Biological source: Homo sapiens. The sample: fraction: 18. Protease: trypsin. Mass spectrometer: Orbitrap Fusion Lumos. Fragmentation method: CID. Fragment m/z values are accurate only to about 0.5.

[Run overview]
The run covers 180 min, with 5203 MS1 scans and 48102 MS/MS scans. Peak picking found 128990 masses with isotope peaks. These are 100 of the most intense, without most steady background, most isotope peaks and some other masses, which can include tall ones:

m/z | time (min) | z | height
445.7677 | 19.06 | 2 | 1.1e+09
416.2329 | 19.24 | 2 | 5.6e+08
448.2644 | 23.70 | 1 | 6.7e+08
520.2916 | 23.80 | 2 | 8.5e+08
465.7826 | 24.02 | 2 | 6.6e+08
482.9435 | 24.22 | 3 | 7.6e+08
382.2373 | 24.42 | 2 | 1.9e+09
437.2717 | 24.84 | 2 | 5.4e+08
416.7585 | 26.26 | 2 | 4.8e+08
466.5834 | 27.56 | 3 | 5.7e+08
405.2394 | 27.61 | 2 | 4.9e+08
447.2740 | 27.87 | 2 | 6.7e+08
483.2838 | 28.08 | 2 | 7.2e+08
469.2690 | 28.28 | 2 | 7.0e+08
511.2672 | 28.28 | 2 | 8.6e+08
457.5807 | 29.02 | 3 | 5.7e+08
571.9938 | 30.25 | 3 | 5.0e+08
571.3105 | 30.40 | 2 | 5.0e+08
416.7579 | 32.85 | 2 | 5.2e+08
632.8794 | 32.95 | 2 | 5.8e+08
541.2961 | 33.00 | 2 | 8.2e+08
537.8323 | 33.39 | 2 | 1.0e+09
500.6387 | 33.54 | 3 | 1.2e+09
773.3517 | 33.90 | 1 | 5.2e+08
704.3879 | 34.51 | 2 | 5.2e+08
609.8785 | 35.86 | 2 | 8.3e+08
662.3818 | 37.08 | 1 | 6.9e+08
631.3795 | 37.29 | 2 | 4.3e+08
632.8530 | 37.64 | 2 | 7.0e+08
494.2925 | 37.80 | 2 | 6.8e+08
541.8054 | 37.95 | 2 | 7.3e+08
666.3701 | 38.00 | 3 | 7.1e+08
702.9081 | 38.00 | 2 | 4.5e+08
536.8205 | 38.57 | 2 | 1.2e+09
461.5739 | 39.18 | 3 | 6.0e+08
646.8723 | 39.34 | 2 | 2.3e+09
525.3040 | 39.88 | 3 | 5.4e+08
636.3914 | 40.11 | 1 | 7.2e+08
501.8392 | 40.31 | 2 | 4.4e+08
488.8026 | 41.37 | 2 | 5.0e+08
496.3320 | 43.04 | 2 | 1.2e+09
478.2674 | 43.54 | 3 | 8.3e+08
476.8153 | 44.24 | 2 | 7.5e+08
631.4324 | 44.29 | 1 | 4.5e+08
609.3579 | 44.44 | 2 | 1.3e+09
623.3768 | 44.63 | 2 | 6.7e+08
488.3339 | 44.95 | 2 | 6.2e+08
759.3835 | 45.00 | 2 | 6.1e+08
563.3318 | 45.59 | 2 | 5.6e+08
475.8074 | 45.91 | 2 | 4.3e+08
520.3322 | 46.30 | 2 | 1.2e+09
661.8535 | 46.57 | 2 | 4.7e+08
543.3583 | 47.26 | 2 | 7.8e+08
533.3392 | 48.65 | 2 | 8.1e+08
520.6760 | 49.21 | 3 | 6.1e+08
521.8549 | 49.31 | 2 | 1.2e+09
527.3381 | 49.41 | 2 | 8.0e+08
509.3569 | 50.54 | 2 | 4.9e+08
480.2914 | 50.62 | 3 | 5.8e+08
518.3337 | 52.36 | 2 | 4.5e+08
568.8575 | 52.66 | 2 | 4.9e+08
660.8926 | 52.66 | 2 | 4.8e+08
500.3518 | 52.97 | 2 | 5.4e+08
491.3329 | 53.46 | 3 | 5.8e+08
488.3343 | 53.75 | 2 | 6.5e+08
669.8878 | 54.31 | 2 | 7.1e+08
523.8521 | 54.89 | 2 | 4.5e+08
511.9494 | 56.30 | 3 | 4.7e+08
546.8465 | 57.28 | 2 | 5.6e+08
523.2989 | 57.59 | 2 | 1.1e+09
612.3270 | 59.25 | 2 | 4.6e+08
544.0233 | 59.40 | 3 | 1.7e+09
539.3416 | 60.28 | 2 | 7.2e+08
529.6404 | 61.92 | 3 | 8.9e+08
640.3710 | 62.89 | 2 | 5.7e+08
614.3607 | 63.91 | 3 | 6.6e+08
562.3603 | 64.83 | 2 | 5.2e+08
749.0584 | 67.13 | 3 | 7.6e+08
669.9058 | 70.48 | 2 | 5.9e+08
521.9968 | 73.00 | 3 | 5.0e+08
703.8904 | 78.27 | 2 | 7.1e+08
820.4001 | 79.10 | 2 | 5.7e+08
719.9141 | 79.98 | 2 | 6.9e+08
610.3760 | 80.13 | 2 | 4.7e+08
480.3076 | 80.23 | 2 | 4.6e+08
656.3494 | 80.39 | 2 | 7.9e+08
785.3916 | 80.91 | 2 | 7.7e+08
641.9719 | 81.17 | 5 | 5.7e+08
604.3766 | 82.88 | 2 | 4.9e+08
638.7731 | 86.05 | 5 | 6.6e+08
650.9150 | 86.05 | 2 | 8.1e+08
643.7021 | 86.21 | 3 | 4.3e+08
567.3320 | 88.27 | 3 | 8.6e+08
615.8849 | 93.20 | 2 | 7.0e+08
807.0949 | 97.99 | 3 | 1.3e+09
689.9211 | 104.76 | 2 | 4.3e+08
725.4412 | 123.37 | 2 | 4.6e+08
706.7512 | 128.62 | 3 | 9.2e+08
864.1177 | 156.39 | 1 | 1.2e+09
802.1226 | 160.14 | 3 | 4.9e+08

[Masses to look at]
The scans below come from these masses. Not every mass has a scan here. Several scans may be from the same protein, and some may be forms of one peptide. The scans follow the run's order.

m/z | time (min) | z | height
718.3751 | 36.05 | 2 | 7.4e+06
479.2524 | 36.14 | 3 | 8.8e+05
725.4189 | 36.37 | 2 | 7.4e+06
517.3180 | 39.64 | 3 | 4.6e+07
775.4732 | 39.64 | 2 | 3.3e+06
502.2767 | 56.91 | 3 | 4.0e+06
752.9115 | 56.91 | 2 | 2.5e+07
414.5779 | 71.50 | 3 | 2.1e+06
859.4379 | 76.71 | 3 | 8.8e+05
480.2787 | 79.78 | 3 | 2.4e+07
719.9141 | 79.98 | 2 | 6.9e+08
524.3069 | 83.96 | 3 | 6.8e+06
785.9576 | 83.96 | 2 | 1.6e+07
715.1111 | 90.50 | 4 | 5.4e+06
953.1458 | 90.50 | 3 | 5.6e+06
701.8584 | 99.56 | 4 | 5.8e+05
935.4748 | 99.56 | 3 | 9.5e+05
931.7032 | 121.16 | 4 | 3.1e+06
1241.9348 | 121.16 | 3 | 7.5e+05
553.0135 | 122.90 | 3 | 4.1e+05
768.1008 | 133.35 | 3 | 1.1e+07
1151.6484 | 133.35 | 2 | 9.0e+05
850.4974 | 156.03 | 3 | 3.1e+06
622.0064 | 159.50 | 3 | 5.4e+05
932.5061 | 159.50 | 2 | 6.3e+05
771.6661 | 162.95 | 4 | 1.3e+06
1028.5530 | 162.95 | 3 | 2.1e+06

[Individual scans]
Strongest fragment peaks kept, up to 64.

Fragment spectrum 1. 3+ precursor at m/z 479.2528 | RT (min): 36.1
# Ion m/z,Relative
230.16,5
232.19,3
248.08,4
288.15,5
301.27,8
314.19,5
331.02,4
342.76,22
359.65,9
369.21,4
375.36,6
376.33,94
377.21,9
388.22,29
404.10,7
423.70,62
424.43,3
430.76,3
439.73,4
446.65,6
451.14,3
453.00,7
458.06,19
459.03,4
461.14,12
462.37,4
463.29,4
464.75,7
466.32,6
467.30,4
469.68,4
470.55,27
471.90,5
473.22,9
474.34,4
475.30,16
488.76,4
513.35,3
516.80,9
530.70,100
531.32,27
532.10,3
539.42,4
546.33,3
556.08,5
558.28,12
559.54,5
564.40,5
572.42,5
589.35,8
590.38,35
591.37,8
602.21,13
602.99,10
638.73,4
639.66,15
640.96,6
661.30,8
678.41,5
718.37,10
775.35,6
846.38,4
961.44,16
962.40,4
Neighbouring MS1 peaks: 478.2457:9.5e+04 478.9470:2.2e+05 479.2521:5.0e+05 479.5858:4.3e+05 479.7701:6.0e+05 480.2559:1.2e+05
Proposed peptide: (+229.16)-APC(+57.02)C(+57.02)GADVK(+229.16) (near certain, 99%)
Protein: TNF receptor-associated factor 2 (TRAF2, Q12933)
Explained peaks:
301.27 → b1
359.65 → b4++ or y5++
376.33 → y1
377.21 → y1 13C
388.22 → b5++
423.70 → b6++
439.73 → y6++
473.22 → parent-H2O+++
475.30 → y2
530.70 → b8++
558.28 → b3
572.42 → y3-H2O
590.38 → y3
591.37 → y3 13C
718.37 → b4 or y5
775.35 → b5
846.38 → b6
961.44 → b7
962.40 → b7 13C

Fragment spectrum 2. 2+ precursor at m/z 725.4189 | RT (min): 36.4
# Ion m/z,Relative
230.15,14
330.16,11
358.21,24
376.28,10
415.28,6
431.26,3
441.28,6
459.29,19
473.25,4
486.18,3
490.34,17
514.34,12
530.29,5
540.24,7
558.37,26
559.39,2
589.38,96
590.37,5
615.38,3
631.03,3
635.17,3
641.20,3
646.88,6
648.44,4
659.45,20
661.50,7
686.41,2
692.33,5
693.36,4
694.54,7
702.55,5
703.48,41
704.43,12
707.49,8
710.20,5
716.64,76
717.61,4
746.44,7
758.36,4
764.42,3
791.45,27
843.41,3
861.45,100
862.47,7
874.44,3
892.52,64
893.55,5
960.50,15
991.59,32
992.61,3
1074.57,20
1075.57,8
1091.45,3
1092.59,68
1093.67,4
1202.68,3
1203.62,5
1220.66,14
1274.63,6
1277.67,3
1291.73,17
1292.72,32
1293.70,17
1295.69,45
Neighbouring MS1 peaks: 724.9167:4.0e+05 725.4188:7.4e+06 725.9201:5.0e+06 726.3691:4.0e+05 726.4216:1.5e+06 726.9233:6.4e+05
Proposed peptide: (+229.16)-QTVTSDVNK(+229.16) (near certain, 99%)
Protein: Serpin B5 (SERPINB5, P36952)
Explained peaks:
330.16 → a1
358.21 → b1
376.28 → y1
431.26 → a2
441.28 → b2-H2O
459.29 → b2
473.25 → y2-NH3
490.34 → y2
530.29 → a3
558.37 → b3
559.39 → b3 13C
589.38 → y3
590.37 → y3 13C
659.45 → b4
686.41 → y4-H2O
704.43 → y4
716.64 → parent-H2O++
746.44 → b5
791.45 → y5
843.41 → b6-H2O
861.45 → b6
862.47 → b6 13C
874.44 → y6-H2O
892.52 → y6
893.55 → y6 13C
960.50 → b7
991.59 → y7
992.61 → y7 13C
1074.57 → b8
1092.59 → y8
1093.67 → y8 13C

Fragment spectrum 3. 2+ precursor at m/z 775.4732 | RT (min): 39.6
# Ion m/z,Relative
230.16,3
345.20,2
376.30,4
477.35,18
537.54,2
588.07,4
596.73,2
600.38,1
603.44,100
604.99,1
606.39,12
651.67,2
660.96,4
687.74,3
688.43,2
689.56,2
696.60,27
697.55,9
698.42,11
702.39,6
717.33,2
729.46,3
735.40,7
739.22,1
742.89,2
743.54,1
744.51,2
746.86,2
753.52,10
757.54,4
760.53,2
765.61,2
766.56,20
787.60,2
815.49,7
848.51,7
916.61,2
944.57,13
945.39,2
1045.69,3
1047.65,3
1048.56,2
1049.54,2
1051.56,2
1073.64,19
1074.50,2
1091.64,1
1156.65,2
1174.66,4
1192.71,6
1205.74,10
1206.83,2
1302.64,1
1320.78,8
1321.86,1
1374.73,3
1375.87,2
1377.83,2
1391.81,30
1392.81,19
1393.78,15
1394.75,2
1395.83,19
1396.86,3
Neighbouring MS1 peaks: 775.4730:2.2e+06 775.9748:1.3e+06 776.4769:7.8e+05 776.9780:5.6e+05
Proposed peptide: (+229.16)-DK(+229.16)LEETK(+229.16) (near certain, 99%)
Protein: Serpin B5 (SERPINB5, P36952)
Explained peaks:
345.20 → b1
376.30 → y1
477.35 → y2
603.44 → y6++
606.39 → y3
702.39 → b2
735.40 → y4
766.56 → parent-H2O++
787.60 → a3
815.49 → b3
848.51 → y5
944.57 → b4
945.39 → b4 13C
1045.69 → a5
1073.64 → b5
1074.50 → b5 13C
1156.65 → b6-H2O
1174.66 → b6
1205.74 → y6
1206.83 → y6 13C

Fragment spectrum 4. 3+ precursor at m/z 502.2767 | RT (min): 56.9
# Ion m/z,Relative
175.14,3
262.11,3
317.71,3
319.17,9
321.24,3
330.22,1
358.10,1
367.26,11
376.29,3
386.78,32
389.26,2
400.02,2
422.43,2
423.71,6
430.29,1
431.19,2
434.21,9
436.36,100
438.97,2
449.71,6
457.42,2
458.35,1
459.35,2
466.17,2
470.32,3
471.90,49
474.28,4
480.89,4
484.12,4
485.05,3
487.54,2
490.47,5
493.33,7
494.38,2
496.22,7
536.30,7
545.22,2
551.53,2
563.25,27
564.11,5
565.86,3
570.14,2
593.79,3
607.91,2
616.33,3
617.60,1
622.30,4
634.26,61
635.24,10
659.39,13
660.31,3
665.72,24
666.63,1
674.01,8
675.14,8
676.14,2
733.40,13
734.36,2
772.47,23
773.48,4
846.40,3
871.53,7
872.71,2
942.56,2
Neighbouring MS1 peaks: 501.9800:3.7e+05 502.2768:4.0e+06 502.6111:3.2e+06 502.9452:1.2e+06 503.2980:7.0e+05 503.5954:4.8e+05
Proposed peptide: (+229.16)-TVTQLVAEDGSR (near certain, 99%)
Protein: TraB domain-containing protein (TRABD, Q9H4I3)
Explained peaks:
175.14 → y1
262.11 → y2
317.71 → y6++
319.17 → y3
367.26 → y7++
386.78 → b5++
423.71 → y8++
434.21 → y4
436.36 → b6++
471.90 → b7++
536.30 → b8++
545.22 → y5-H2O
563.25 → y5
564.11 → y5 13C
593.79 → b9++
622.30 → b10++
634.26 → y6
635.24 → y6 13C
659.39 → b4
660.31 → b4 13C
665.72 → b11++
733.40 → y7
734.36 → y7 13C
772.47 → b5
773.48 → b5 13C
846.40 → y8
871.53 → b6
872.71 → b6 13C
942.56 → b7

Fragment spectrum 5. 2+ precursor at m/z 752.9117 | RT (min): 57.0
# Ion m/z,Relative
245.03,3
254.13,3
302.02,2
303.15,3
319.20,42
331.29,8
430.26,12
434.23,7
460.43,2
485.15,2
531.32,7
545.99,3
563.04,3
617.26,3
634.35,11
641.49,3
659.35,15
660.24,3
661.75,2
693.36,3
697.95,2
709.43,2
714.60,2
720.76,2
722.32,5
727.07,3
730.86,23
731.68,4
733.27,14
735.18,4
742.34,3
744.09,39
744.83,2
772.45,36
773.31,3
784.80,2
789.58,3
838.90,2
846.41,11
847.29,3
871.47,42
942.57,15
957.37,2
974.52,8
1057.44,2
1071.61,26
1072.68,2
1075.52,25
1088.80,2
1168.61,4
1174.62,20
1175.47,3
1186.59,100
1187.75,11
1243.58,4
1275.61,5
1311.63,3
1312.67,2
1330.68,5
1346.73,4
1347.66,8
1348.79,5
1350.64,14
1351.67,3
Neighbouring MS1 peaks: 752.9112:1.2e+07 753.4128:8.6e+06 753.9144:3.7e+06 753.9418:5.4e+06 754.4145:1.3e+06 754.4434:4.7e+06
The same neutral mass as scan 4, at another charge and at about the same time. Shared peaks include that scan's b5, b6, b7, y3, y4, y6, y7 and y8.
Proposed peptide: (+229.16)-TVTQLVAEDGSR (near certain, 99%)
Protein: TraB domain-containing protein (TRABD, Q9H4I3)
Explained peaks:
245.03 → y2-NH3
303.15 → a1
319.20 → y3
331.29 → b1
430.26 → b2
434.23 → y4
531.32 → b3
617.26 → y6-NH3
634.35 → y6
641.49 → b4-H2O
659.35 → b4
660.24 → b4 13C
733.27 → y7
744.09 → parent-H2O++
772.45 → b5
773.31 → b5 13C
846.41 → y8
847.29 → y8 13C
871.47 → b6
942.57 → b7
957.37 → y9-NH3
974.52 → y9
1057.44 → y10-H2O
1071.61 → b8
1072.68 → b8 13C
1075.52 → y10
1168.61 → b9-H2O
1174.62 → y11
1175.47 → y11 13C
1186.59 → b9
1187.75 → b9 13C
1243.58 → b10
1330.68 → b11

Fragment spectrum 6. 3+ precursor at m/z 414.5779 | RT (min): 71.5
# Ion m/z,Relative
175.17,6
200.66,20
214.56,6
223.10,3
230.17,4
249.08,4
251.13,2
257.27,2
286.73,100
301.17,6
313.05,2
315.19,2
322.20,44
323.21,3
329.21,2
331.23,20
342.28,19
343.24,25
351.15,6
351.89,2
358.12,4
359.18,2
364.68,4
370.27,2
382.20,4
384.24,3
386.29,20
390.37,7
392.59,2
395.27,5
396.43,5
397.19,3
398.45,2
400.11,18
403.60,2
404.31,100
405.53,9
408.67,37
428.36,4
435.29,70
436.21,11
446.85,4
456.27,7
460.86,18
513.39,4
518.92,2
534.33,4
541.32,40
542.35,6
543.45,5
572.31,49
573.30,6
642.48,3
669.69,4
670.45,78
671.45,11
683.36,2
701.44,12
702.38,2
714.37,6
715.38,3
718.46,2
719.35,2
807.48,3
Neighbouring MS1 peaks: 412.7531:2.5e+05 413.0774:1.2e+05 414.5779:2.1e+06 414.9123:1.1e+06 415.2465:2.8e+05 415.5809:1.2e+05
Proposed peptide: (+229.16)-TPLEHIFR (near certain, 99%)
Protein: Raftlin (RFTN1, Q14699)
Explained peaks:
175.17 → y1
286.73 → y4++
322.20 → y2
331.23 → b1
342.28 → y5-H2O++
351.15 → y5++
404.31 → b5++
408.67 → parent-H2O+++
428.36 → b2
435.29 → y3
436.21 → y3 13C
456.27 → y7++
460.86 → b6++
513.39 → a3
534.33 → b7++
541.32 → b3
542.35 → b3 13C
572.31 → y4
573.30 → y4 13C
670.45 → b4
671.45 → b4 13C
701.44 → y5
702.38 → y5 13C
807.48 → b5

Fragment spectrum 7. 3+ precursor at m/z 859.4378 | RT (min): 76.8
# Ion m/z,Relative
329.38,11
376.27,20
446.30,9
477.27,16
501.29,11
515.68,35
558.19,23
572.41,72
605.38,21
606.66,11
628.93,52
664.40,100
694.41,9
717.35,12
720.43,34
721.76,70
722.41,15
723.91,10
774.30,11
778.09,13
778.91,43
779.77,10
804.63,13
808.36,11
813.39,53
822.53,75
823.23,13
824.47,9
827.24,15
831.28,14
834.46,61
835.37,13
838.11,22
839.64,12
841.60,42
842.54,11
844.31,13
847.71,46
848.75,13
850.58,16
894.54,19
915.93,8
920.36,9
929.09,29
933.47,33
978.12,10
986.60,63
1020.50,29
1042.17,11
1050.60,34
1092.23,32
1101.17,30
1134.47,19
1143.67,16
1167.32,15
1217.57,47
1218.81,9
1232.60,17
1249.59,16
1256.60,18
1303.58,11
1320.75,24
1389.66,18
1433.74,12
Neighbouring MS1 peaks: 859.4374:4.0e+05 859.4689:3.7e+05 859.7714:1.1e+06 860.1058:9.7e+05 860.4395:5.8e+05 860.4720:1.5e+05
Proposed peptide: (+229.16)-TDGHFENILADNSVNDQTK(+229.16) (near certain, 99%)
Protein: Serpin B5 (SERPINB5, P36952)
Explained peaks:
376.27 → y1
446.30 → b2
477.27 → y2
515.68 → b7++
572.41 → b8++
605.38 → y3
628.93 → b9++
664.40 → b10++
717.35 → y11++
720.43 → y4
721.76 → b11++
774.30 → y12++
778.91 → b12++
813.39 → b13-H2O++
822.53 → b13++
831.28 → y13++
834.46 → y5
835.37 → y5 13C
929.09 → b15++
933.47 → y6
986.60 → b16++
1020.50 → y7
1050.60 → b17++
1092.23 → b18-H2O++
1101.17 → b18++
1134.47 → y8
1143.67 → b8
1232.60 → y9-NH3
1249.59 → y9
1256.60 → b9
1320.75 → y10
1433.74 → y11

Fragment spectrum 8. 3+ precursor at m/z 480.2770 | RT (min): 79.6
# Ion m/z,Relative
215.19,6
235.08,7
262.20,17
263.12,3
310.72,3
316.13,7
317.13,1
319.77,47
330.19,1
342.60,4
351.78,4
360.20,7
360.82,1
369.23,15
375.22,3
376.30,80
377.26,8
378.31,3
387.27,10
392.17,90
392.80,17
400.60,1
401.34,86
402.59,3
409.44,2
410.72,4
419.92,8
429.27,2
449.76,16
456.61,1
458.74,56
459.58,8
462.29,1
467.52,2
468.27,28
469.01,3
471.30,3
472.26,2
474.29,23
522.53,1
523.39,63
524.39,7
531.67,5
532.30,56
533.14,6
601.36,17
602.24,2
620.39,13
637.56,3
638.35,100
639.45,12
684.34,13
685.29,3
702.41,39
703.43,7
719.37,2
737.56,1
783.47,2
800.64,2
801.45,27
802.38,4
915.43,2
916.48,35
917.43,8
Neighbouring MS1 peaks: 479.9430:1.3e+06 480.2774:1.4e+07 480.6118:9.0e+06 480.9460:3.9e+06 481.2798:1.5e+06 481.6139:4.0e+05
Proposed peptide: (+229.16)-ELETVDFK(+229.16) (near certain, 99%)
Protein: Serpin B5 (SERPINB5, P36952)
Explained peaks:
262.20 → y2++
319.77 → y3++
351.78 → b4++
360.20 → y4-H2O++
369.23 → y4++
376.30 → y1
377.26 → y1 13C
392.17 → b5-H2O++
401.34 → b5++
410.72 → y5-H2O++
419.92 → y5++
449.76 → b6-H2O++
458.74 → b6++
474.29 → parent-H2O+++
523.39 → y2
524.39 → y2 13C
532.30 → b7++
601.36 → b3
602.24 → b3 13C
620.39 → y3-H2O
638.35 → y3
639.45 → y3 13C
684.34 → b4-H2O
685.29 → b4-H2O 13C
702.41 → b4
703.43 → b4 13C
801.45 → b5
802.38 → b5 13C
916.48 → b6
917.43 → b6 13C

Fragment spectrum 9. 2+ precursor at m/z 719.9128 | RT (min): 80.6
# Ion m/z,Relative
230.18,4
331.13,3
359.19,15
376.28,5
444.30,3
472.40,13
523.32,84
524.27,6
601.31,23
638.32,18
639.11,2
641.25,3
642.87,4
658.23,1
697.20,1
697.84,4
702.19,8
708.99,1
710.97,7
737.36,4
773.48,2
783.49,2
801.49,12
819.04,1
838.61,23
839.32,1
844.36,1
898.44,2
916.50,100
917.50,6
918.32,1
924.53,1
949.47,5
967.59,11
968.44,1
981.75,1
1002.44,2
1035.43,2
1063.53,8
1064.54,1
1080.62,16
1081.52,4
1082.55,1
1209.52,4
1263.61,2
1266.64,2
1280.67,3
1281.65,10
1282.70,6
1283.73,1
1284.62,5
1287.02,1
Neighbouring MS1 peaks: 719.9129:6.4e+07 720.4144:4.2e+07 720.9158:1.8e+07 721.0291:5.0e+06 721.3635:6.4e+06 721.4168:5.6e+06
Same neutral mass as scan 8, at another charge. Recurring here: scan 8's b3, b5, b6, y1, y2 and y3.
Proposed peptide: (+229.16)-ELETVDFK(+229.16) (near certain, 99%)
Protein: Serpin B5 (SERPINB5, P36952)
Explained peaks:
331.13 → a1
359.19 → b1
376.28 → y1
444.30 → a2
472.40 → b2
523.32 → y2
524.27 → y2 13C
601.31 → b3
638.32 → y3
710.97 → parent-H2O++
737.36 → y4
773.48 → a5
783.49 → b5-H2O
801.49 → b5
838.61 → y5
898.44 → b6-H2O
916.50 → b6
917.50 → b6 13C
949.47 → y6-H2O
967.59 → y6
968.44 → y6 13C
1063.53 → b7
1064.54 → b7 13C
1080.62 → y7
1081.52 → y7 13C

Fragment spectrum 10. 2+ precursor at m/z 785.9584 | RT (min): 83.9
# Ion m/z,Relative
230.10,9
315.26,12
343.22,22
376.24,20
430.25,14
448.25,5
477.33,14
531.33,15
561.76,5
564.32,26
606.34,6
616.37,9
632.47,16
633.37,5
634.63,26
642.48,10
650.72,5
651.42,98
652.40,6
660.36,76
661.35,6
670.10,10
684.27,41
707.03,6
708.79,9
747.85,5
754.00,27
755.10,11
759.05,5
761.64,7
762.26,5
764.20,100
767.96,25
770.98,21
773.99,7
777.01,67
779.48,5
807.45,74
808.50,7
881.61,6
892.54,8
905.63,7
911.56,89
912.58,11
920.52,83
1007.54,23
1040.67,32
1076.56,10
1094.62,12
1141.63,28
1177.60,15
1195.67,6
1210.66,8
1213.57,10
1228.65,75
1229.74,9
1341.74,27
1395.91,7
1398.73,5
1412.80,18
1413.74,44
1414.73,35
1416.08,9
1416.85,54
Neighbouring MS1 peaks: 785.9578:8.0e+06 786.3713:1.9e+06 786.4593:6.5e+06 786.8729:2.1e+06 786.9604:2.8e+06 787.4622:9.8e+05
Proposed peptide: (+229.16)-LSTEFISSTK(+229.16) (near certain, 99%)
Protein: Serpin B5 (SERPINB5, P36952)
Explained peaks:
315.26 → a1
343.22 → b1
376.24 → y1
430.25 → b2
477.33 → y2
531.33 → b3
564.32 → y3
632.47 → a4
642.48 → b4-H2O
651.42 → y4
652.40 → y4 13C
660.36 → b4
661.35 → b4 13C
777.01 → parent-H2O++
779.48 → a5
807.45 → b5
808.50 → b5 13C
892.54 → a6
911.56 → y6
912.58 → y6 13C
920.52 → b6
1007.54 → b7
1040.67 → y7
1076.56 → b8-H2O
1094.62 → b8
1141.63 → y8
1177.60 → b9-H2O
1195.67 → b9
1210.66 → y9-H2O
1228.65 → y9
1229.74 → y9 13C

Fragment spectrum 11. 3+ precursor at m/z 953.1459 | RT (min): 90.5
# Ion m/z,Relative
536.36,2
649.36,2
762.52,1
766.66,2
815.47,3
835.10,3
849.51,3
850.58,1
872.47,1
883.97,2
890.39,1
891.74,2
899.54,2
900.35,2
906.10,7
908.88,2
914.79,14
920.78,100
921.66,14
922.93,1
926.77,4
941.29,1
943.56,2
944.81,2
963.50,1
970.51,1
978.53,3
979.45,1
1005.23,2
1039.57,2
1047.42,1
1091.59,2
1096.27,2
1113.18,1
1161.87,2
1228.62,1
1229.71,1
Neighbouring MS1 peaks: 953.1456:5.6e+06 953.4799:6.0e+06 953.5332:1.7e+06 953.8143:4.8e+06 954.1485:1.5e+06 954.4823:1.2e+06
Proposed peptide: (+229.16)-K(+229.16)TS(+79.97)DANETEDHLESLIC(+57.02)K(+229.16) (very likely, 85%) or (+229.16)-K(+229.16)T(+79.97)SDANETEDHLESLIC(+57.02)K(+229.16) (long shot, 10%)
The peaks do not settle the modification site.
Protein: Nuclear cap-binding protein subunit 1 (NCBP1, Q09161)
Explained peaks for the leading candidate:
649.36 → y3
815.47 → b10++
835.10 → b11-H3PO4++
849.51 → y5
850.58 → y5 13C
920.78 → parent-H3PO4+++
943.56 → b5-H3PO4
978.53 → y6
979.45 → y6 13C

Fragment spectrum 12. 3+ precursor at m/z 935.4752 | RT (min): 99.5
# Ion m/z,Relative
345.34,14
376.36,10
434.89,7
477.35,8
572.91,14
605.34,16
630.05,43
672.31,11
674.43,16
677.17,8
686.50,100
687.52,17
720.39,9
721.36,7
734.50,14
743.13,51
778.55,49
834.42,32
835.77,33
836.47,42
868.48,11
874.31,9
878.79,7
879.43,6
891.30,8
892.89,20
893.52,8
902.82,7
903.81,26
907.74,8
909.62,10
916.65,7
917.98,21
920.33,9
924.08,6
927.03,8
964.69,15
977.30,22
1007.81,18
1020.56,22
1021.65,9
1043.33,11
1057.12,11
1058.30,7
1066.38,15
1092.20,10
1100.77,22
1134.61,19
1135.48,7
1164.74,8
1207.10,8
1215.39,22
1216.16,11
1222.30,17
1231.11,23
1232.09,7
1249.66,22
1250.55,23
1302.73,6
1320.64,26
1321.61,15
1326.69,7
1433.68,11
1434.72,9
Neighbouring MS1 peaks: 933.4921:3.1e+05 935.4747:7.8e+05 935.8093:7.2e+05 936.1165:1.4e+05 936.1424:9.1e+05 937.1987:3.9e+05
Compared with scan 7, the neutral mass is about 228.11 Da heavier. The peaks in common include scan 7's y3, y4, y5, y7, y8, y9, y10 and y11. Moved by the same mass, divided by the ion's charge: scan 7's b2 to 674.43 (b4 here), b7++ to 630.05 (b9++ here), b8++ to 686.50 (b10++ here), b9++ to 743.13 (b11++ here), b10++ to 778.55 (b12++ here).
Proposed peptide: (+229.16)-DLTDGHFENILADNSVNDQTK(+229.16) (near certain, 99%)
Protein: Serpin B5 (SERPINB5, P36952)
Explained peaks:
345.34 → b1
376.36 → y1
434.89 → b6++
477.35 → y2
572.91 → b8++
605.34 → y3
630.05 → b9++
674.43 → b4
686.50 → b10++
720.39 → y4
743.13 → b11++
778.55 → b12++
834.42 → y5
835.77 → b13++
868.48 → b6
892.89 → b14++
1020.56 → y7
1021.65 → y7 13C
1043.33 → b17++
1057.12 → y17-H2O++
1066.38 → y17++
1100.77 → b18++
1134.61 → y8
1135.48 → y8 13C
1164.74 → b19++
1215.39 → b20++
1231.11 → y20++
1249.66 → y9
1302.73 → y10-H2O
1320.64 → y10
1321.61 → y10 13C
1433.68 → y11
1434.72 → y11 13C

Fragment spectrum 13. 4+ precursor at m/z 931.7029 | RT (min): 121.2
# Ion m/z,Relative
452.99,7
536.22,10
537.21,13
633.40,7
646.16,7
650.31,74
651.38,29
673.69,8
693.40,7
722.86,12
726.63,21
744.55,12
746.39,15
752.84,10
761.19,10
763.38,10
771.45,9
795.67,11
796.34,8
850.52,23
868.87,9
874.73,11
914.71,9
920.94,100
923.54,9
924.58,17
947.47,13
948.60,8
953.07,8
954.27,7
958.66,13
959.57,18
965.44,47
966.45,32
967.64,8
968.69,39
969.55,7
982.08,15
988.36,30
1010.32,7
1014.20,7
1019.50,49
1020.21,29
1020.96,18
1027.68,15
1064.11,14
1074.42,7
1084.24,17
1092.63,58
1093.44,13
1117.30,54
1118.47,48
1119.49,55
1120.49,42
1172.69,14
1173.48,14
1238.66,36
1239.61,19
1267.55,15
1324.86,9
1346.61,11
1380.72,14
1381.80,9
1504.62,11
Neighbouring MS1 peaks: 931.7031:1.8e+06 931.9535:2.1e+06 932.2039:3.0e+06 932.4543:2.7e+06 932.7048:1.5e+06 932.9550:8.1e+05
Proposed peptide: (+229.16)-TDTK(+229.16)PVQMMNMEATFC(+57.02)MGNIDSINC(+57.02)K(+229.16) (near certain, 99%)
Protein: Serpin B5 (SERPINB5, P36952)
Explained peaks:
452.99 → b4++
536.22 → y2
633.40 → y3-NH3
650.31 → y3
651.38 → y3 13C
746.39 → y4-NH3 or b9++
763.38 → y4
850.52 → y5
947.47 → y6-H2O
948.60 → y6-H2O 13C
959.57 → b13-H2O++
965.44 → y6
966.45 → y6 13C
968.69 → b13++
1019.50 → b14++
1092.63 → b15++
1117.30 → y17++
1172.69 → b16++
1380.72 → y10
1381.80 → y10 13C

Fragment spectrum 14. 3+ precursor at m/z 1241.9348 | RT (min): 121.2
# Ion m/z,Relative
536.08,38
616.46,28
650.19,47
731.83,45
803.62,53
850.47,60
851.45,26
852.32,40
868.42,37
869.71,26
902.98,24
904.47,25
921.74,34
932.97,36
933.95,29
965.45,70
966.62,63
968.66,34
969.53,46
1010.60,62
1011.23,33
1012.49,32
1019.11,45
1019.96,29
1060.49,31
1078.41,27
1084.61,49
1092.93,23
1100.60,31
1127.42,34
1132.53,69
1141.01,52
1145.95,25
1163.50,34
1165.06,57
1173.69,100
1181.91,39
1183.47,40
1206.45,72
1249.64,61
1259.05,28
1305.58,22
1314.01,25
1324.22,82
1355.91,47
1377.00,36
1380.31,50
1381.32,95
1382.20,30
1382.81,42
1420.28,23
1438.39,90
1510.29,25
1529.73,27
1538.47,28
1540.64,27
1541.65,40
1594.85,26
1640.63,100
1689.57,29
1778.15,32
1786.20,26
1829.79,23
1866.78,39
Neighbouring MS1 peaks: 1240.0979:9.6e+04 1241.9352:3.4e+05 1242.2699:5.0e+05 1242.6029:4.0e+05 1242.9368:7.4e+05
Same neutral mass as scan 13, at another charge and at about the same time. Recurring here: that scan's b13++, b14++, b15++, y3, y5 and y6.
Proposed peptide: (+229.16)-TDTK(+229.16)PVQMMNMEATFC(+57.02)MGNIDSINC(+57.02)K(+229.16) (near certain, 99%)
Protein: Serpin B5 (SERPINB5, P36952)
Explained peaks:
650.19 → y3
850.47 → y5
851.45 → y5 13C
868.42 → b11++
904.47 → b4
932.97 → b12++
965.45 → y6
968.66 → b13++
1019.11 → b14++
1060.49 → y16++
1078.41 → y7
1092.93 → b15++
1100.60 → b6
1183.47 → y18++
1249.64 → y9
1380.31 → b20++
1540.64 → y11
1594.85 → b24++

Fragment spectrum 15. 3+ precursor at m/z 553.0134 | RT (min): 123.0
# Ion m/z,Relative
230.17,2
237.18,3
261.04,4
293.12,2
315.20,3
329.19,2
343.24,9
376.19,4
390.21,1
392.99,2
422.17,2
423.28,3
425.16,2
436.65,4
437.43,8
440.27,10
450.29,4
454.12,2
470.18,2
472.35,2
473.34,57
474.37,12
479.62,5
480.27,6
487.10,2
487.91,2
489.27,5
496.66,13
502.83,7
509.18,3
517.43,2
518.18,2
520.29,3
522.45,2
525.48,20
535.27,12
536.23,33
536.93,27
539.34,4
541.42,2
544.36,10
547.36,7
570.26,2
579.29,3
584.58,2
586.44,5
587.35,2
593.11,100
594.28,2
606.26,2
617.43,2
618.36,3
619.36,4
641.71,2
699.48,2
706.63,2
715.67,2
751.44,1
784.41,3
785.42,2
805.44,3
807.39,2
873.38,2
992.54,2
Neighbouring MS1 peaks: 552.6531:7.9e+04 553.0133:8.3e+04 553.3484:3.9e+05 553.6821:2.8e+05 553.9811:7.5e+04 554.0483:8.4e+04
Proposed peptide: (+229.16)-HLSMFILLPK(+229.16) (near certain, 98%)
Protein: Serpin B5 (SERPINB5, P36952)
Explained peaks:
376.19 → y1
423.28 → b5++
473.34 → y2
474.37 → y2 13C
536.23 → b7++
539.34 → a3
586.44 → y3
587.35 → y3 13C
593.11 → b8++

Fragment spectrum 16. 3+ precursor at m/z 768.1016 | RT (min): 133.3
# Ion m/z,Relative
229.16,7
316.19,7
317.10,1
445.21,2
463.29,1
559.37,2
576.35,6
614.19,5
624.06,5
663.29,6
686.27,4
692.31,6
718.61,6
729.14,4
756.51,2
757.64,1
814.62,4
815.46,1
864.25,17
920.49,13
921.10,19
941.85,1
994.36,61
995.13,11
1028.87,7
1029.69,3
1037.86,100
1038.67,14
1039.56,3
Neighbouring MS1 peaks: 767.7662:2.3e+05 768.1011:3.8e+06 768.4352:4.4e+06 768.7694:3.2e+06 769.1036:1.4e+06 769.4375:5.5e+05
Proposed peptide: (+229.16)-QLC(+57.02)EK(+229.16)EPLGNVLFSPI (near certain, 99%)
Protein: Serpin B5 (SERPINB5, P36952)
Explained peaks:
229.16 → y2
316.19 → y3
463.29 → y4
576.35 → y5
614.19 → b3-NH3
624.06 → b6++
729.14 → b8++
814.62 → b10++
864.25 → b11++
920.49 → b12++
994.36 → b13++
1037.86 → b14++

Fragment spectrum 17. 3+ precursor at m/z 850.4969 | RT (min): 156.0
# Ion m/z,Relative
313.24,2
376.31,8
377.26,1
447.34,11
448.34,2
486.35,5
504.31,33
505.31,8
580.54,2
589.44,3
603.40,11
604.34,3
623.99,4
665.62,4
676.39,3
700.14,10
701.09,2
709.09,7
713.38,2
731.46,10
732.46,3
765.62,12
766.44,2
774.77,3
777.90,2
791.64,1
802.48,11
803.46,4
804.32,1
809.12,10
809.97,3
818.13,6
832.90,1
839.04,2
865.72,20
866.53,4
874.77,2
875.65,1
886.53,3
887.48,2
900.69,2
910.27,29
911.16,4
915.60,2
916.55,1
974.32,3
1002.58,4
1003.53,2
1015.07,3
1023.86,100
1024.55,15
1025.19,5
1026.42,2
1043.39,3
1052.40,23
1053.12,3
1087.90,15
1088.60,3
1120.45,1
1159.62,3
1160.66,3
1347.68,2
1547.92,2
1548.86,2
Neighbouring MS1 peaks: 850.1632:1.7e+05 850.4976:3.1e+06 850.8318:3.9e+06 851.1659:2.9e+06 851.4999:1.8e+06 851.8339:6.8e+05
Proposed peptide: (+229.16)-VLFSPIC(+57.02)LSTSLSLAQVGAK(+229.16) (near certain, 99%)
Protein: Serpin B5 (SERPINB5, P36952)
Explained peaks:
376.31 → y1
377.26 → y1 13C
447.34 → y2
448.34 → y2 13C
486.35 → y3-H2O
504.31 → y3
505.31 → y3 13C
589.44 → b3
603.40 → y4
604.34 → y4 13C
665.62 → b10-H2O++
676.39 → b4
709.09 → b11-H2O++
731.46 → y5
732.46 → y5 13C
765.62 → b12-H2O++
802.48 → y6
803.46 → y6 13C
809.12 → b13-H2O++
818.13 → b13++
865.72 → b14-H2O++
874.77 → b14++
886.53 → b6
887.48 → b6 13C
910.27 → b15++
915.60 → y7
916.55 → y7 13C
974.32 → b16++
1002.58 → y8
1003.53 → y8 13C
1023.86 → b17++
1052.40 → b18++
1087.90 → b19++
1159.62 → b8
1160.66 → b8 13C
1547.92 → b12
1548.86 → b12 13C

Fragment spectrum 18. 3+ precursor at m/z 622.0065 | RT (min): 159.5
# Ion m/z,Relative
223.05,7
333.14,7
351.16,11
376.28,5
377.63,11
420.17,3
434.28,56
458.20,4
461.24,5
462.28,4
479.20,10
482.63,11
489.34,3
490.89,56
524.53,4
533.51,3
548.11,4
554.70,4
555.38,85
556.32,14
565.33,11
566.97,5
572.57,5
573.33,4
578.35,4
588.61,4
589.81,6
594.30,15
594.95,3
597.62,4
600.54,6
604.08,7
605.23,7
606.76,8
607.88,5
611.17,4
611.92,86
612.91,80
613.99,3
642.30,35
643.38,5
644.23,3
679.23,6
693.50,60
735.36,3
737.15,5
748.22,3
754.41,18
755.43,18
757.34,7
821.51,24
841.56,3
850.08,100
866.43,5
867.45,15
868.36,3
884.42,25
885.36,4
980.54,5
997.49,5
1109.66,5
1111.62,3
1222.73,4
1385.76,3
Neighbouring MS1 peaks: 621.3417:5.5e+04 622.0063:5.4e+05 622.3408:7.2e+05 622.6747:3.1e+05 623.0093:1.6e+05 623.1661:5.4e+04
Proposed peptide: (+229.16)-DLPAQLLELYQQGF (near certain, 99%)
Protein: Raftlin (RFTN1, Q14699)
Explained peaks:
223.05 → y2
333.14 → y3-H2O
351.16 → y3
377.63 → b5++
434.28 → b6++
458.20 → b2
461.24 → y4-H2O
479.20 → y4
490.89 → b7++
555.38 → b8++ or b3
611.92 → b9++
642.30 → y5
643.38 → y5 13C
693.50 → b10++
754.41 → b5
755.43 → y6
757.34 → b11++
821.51 → b12++
850.08 → b13++
866.43 → y7-H2O
867.45 → b6
868.36 → b6 13C
884.42 → y7
885.36 → y7 13C
997.49 → y8
1109.66 → b8
1222.73 → b9
1385.76 → b10

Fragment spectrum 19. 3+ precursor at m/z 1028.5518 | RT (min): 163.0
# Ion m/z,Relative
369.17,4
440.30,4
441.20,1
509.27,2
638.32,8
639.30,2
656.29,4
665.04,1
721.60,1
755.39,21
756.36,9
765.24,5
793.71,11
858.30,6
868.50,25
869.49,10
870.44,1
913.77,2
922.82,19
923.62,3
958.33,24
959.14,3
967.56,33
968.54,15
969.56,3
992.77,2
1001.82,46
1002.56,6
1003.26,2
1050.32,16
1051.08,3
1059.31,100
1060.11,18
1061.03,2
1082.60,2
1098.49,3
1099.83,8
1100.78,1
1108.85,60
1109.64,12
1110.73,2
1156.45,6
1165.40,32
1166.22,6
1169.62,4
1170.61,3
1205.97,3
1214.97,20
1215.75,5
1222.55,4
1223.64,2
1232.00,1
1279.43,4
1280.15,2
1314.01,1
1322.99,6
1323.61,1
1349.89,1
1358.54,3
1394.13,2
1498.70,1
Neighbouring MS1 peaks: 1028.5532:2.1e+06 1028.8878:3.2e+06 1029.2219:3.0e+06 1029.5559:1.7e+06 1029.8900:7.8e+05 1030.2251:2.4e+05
Proposed peptide: (+42.01)-AAIAASEVLVDSAEEGSLAAAAELAAQK(+229.16)R (near certain, 99%)
Protein: Pre-mRNA-splicing factor SYF2 (SYF2, O95926)
Explained peaks:
369.17 → b4
440.30 → b5
441.20 → b5 13C
638.32 → b7-H2O
639.30 → b7-H2O 13C
656.29 → b7
755.39 → b8
756.36 → b8 13C
765.24 → y13++
793.71 → y14++
858.30 → y15++
868.50 → b9
869.49 → b9 13C
922.82 → y16++
958.33 → y17++
967.56 → b10
968.54 → b10 13C
992.77 → y18-H2O++
1001.82 → y18++
1050.32 → y19-H2O++
1059.31 → y19++
1082.60 → b11
1099.83 → y20-H2O++
1108.85 → y20++
1165.40 → y21++
1169.62 → b12
1170.61 → b12 13C
1214.97 → y22++
1222.55 → b13-H2O
1223.64 → b13-H2O 13C
1279.43 → y23++
1322.99 → y24++
1358.54 → y25++
1498.70 → b15

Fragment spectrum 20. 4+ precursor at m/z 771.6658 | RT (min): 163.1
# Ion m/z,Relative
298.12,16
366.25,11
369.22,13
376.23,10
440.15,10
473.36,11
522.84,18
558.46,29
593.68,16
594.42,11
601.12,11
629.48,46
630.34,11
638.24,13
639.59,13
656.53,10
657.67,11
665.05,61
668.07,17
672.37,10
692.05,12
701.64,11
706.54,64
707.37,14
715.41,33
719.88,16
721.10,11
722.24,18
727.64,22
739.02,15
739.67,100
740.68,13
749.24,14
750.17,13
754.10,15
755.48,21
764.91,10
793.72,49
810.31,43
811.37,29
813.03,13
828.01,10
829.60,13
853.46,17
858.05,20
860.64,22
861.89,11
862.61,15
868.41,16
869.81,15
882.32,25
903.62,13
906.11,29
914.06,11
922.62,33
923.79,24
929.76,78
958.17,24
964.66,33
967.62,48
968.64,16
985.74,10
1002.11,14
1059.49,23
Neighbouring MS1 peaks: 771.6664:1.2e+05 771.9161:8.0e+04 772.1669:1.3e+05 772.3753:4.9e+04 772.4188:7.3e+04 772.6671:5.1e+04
The same neutral mass as scan 19, at another charge and at about the same time. The peaks in common include that scan's b5, b8, b9, b10, y14++, y15++, y16++ and y17++.
Proposed peptide: (+42.01)-AAIAASEVLVDSAEEGSLAAAAELAAQK(+229.16)R (near certain, 99%)
Protein: Pre-mRNA-splicing factor SYF2 (SYF2, O95926)
Explained peaks:
298.12 → b3
369.22 → b4
440.15 → b5
629.48 → y10++
638.24 → b7-H2O
665.05 → y11++
706.54 → y19+++
739.67 → y20+++
755.48 → b8
793.72 → y14++
810.31 → y22+++
858.05 → y15++
868.41 → b9
922.62 → y16++
929.76 → y26+++
958.17 → y17++
967.62 → b10
968.64 → b10 13C

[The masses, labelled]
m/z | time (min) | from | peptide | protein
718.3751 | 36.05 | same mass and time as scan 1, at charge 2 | (+229.16)-APC(+57.02)C(+57.02)GADVK(+229.16) | TRAF2
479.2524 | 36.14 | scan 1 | (+229.16)-APC(+57.02)C(+57.02)GADVK(+229.16) | TRAF2
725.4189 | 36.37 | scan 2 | (+229.16)-QTVTSDVNK(+229.16) | SERPINB5
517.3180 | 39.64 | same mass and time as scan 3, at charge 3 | (+229.16)-DK(+229.16)LEETK(+229.16) | SERPINB5
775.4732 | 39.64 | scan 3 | (+229.16)-DK(+229.16)LEETK(+229.16) | SERPINB5
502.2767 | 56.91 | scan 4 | (+229.16)-TVTQLVAEDGSR | TRABD
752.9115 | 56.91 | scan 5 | (+229.16)-TVTQLVAEDGSR | TRABD
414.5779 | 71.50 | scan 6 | (+229.16)-TPLEHIFR | RFTN1
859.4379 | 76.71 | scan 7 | (+229.16)-TDGHFENILADNSVNDQTK(+229.16) | SERPINB5
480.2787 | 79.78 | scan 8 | (+229.16)-ELETVDFK(+229.16) | SERPINB5
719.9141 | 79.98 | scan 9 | (+229.16)-ELETVDFK(+229.16) | SERPINB5
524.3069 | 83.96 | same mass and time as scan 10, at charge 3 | (+229.16)-LSTEFISSTK(+229.16) | SERPINB5
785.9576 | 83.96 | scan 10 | (+229.16)-LSTEFISSTK(+229.16) | SERPINB5
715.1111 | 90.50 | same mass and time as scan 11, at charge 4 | (+229.16)-K(+229.16)TS(+79.97)DANETEDHLESLIC(+57.02)K(+229.16) (site uncertain) | NCBP1
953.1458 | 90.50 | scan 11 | (+229.16)-K(+229.16)TS(+79.97)DANETEDHLESLIC(+57.02)K(+229.16) (site uncertain) | NCBP1
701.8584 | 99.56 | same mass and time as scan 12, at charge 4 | (+229.16)-DLTDGHFENILADNSVNDQTK(+229.16) | SERPINB5
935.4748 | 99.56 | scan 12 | (+229.16)-DLTDGHFENILADNSVNDQTK(+229.16) | SERPINB5
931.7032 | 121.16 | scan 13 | (+229.16)-TDTK(+229.16)PVQMMNMEATFC(+57.02)MGNIDSINC(+57.02)K(+229.16) | SERPINB5
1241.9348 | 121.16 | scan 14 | (+229.16)-TDTK(+229.16)PVQMMNMEATFC(+57.02)MGNIDSINC(+57.02)K(+229.16) | SERPINB5
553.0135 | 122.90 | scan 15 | (+229.16)-HLSMFILLPK(+229.16) | SERPINB5
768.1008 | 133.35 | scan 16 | (+229.16)-QLC(+57.02)EK(+229.16)EPLGNVLFSPI | SERPINB5
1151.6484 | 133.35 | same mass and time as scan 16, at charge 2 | (+229.16)-QLC(+57.02)EK(+229.16)EPLGNVLFSPI | SERPINB5
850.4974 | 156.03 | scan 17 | (+229.16)-VLFSPIC(+57.02)LSTSLSLAQVGAK(+229.16) | SERPINB5
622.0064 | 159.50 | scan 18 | (+229.16)-DLPAQLLELYQQGF | RFTN1
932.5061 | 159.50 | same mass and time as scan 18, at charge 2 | (+229.16)-DLPAQLLELYQQGF | RFTN1
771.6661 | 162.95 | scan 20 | (+42.01)-AAIAASEVLVDSAEEGSLAAAAELAAQK(+229.16)R | SYF2
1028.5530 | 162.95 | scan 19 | (+42.01)-AAIAASEVLVDSAEEGSLAAAAELAAQK(+229.16)R | SYF2

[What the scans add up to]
- Scans 2, 3, 7, 8, 9, 10, 12, 13, 14, 15, 16 and 17: 10 peptides of Serpin B5 (SERPINB5, P36952). These scans cover residues 18-47, 71-79, 100-109, 115-129, 138-158, 190-215 and 225-234 of its 375 residues.
- Scans 6 and 18: 2 peptides of Raftlin (RFTN1, Q14699). These scans cover residues 64-77 and 95-102 of its 578 residues.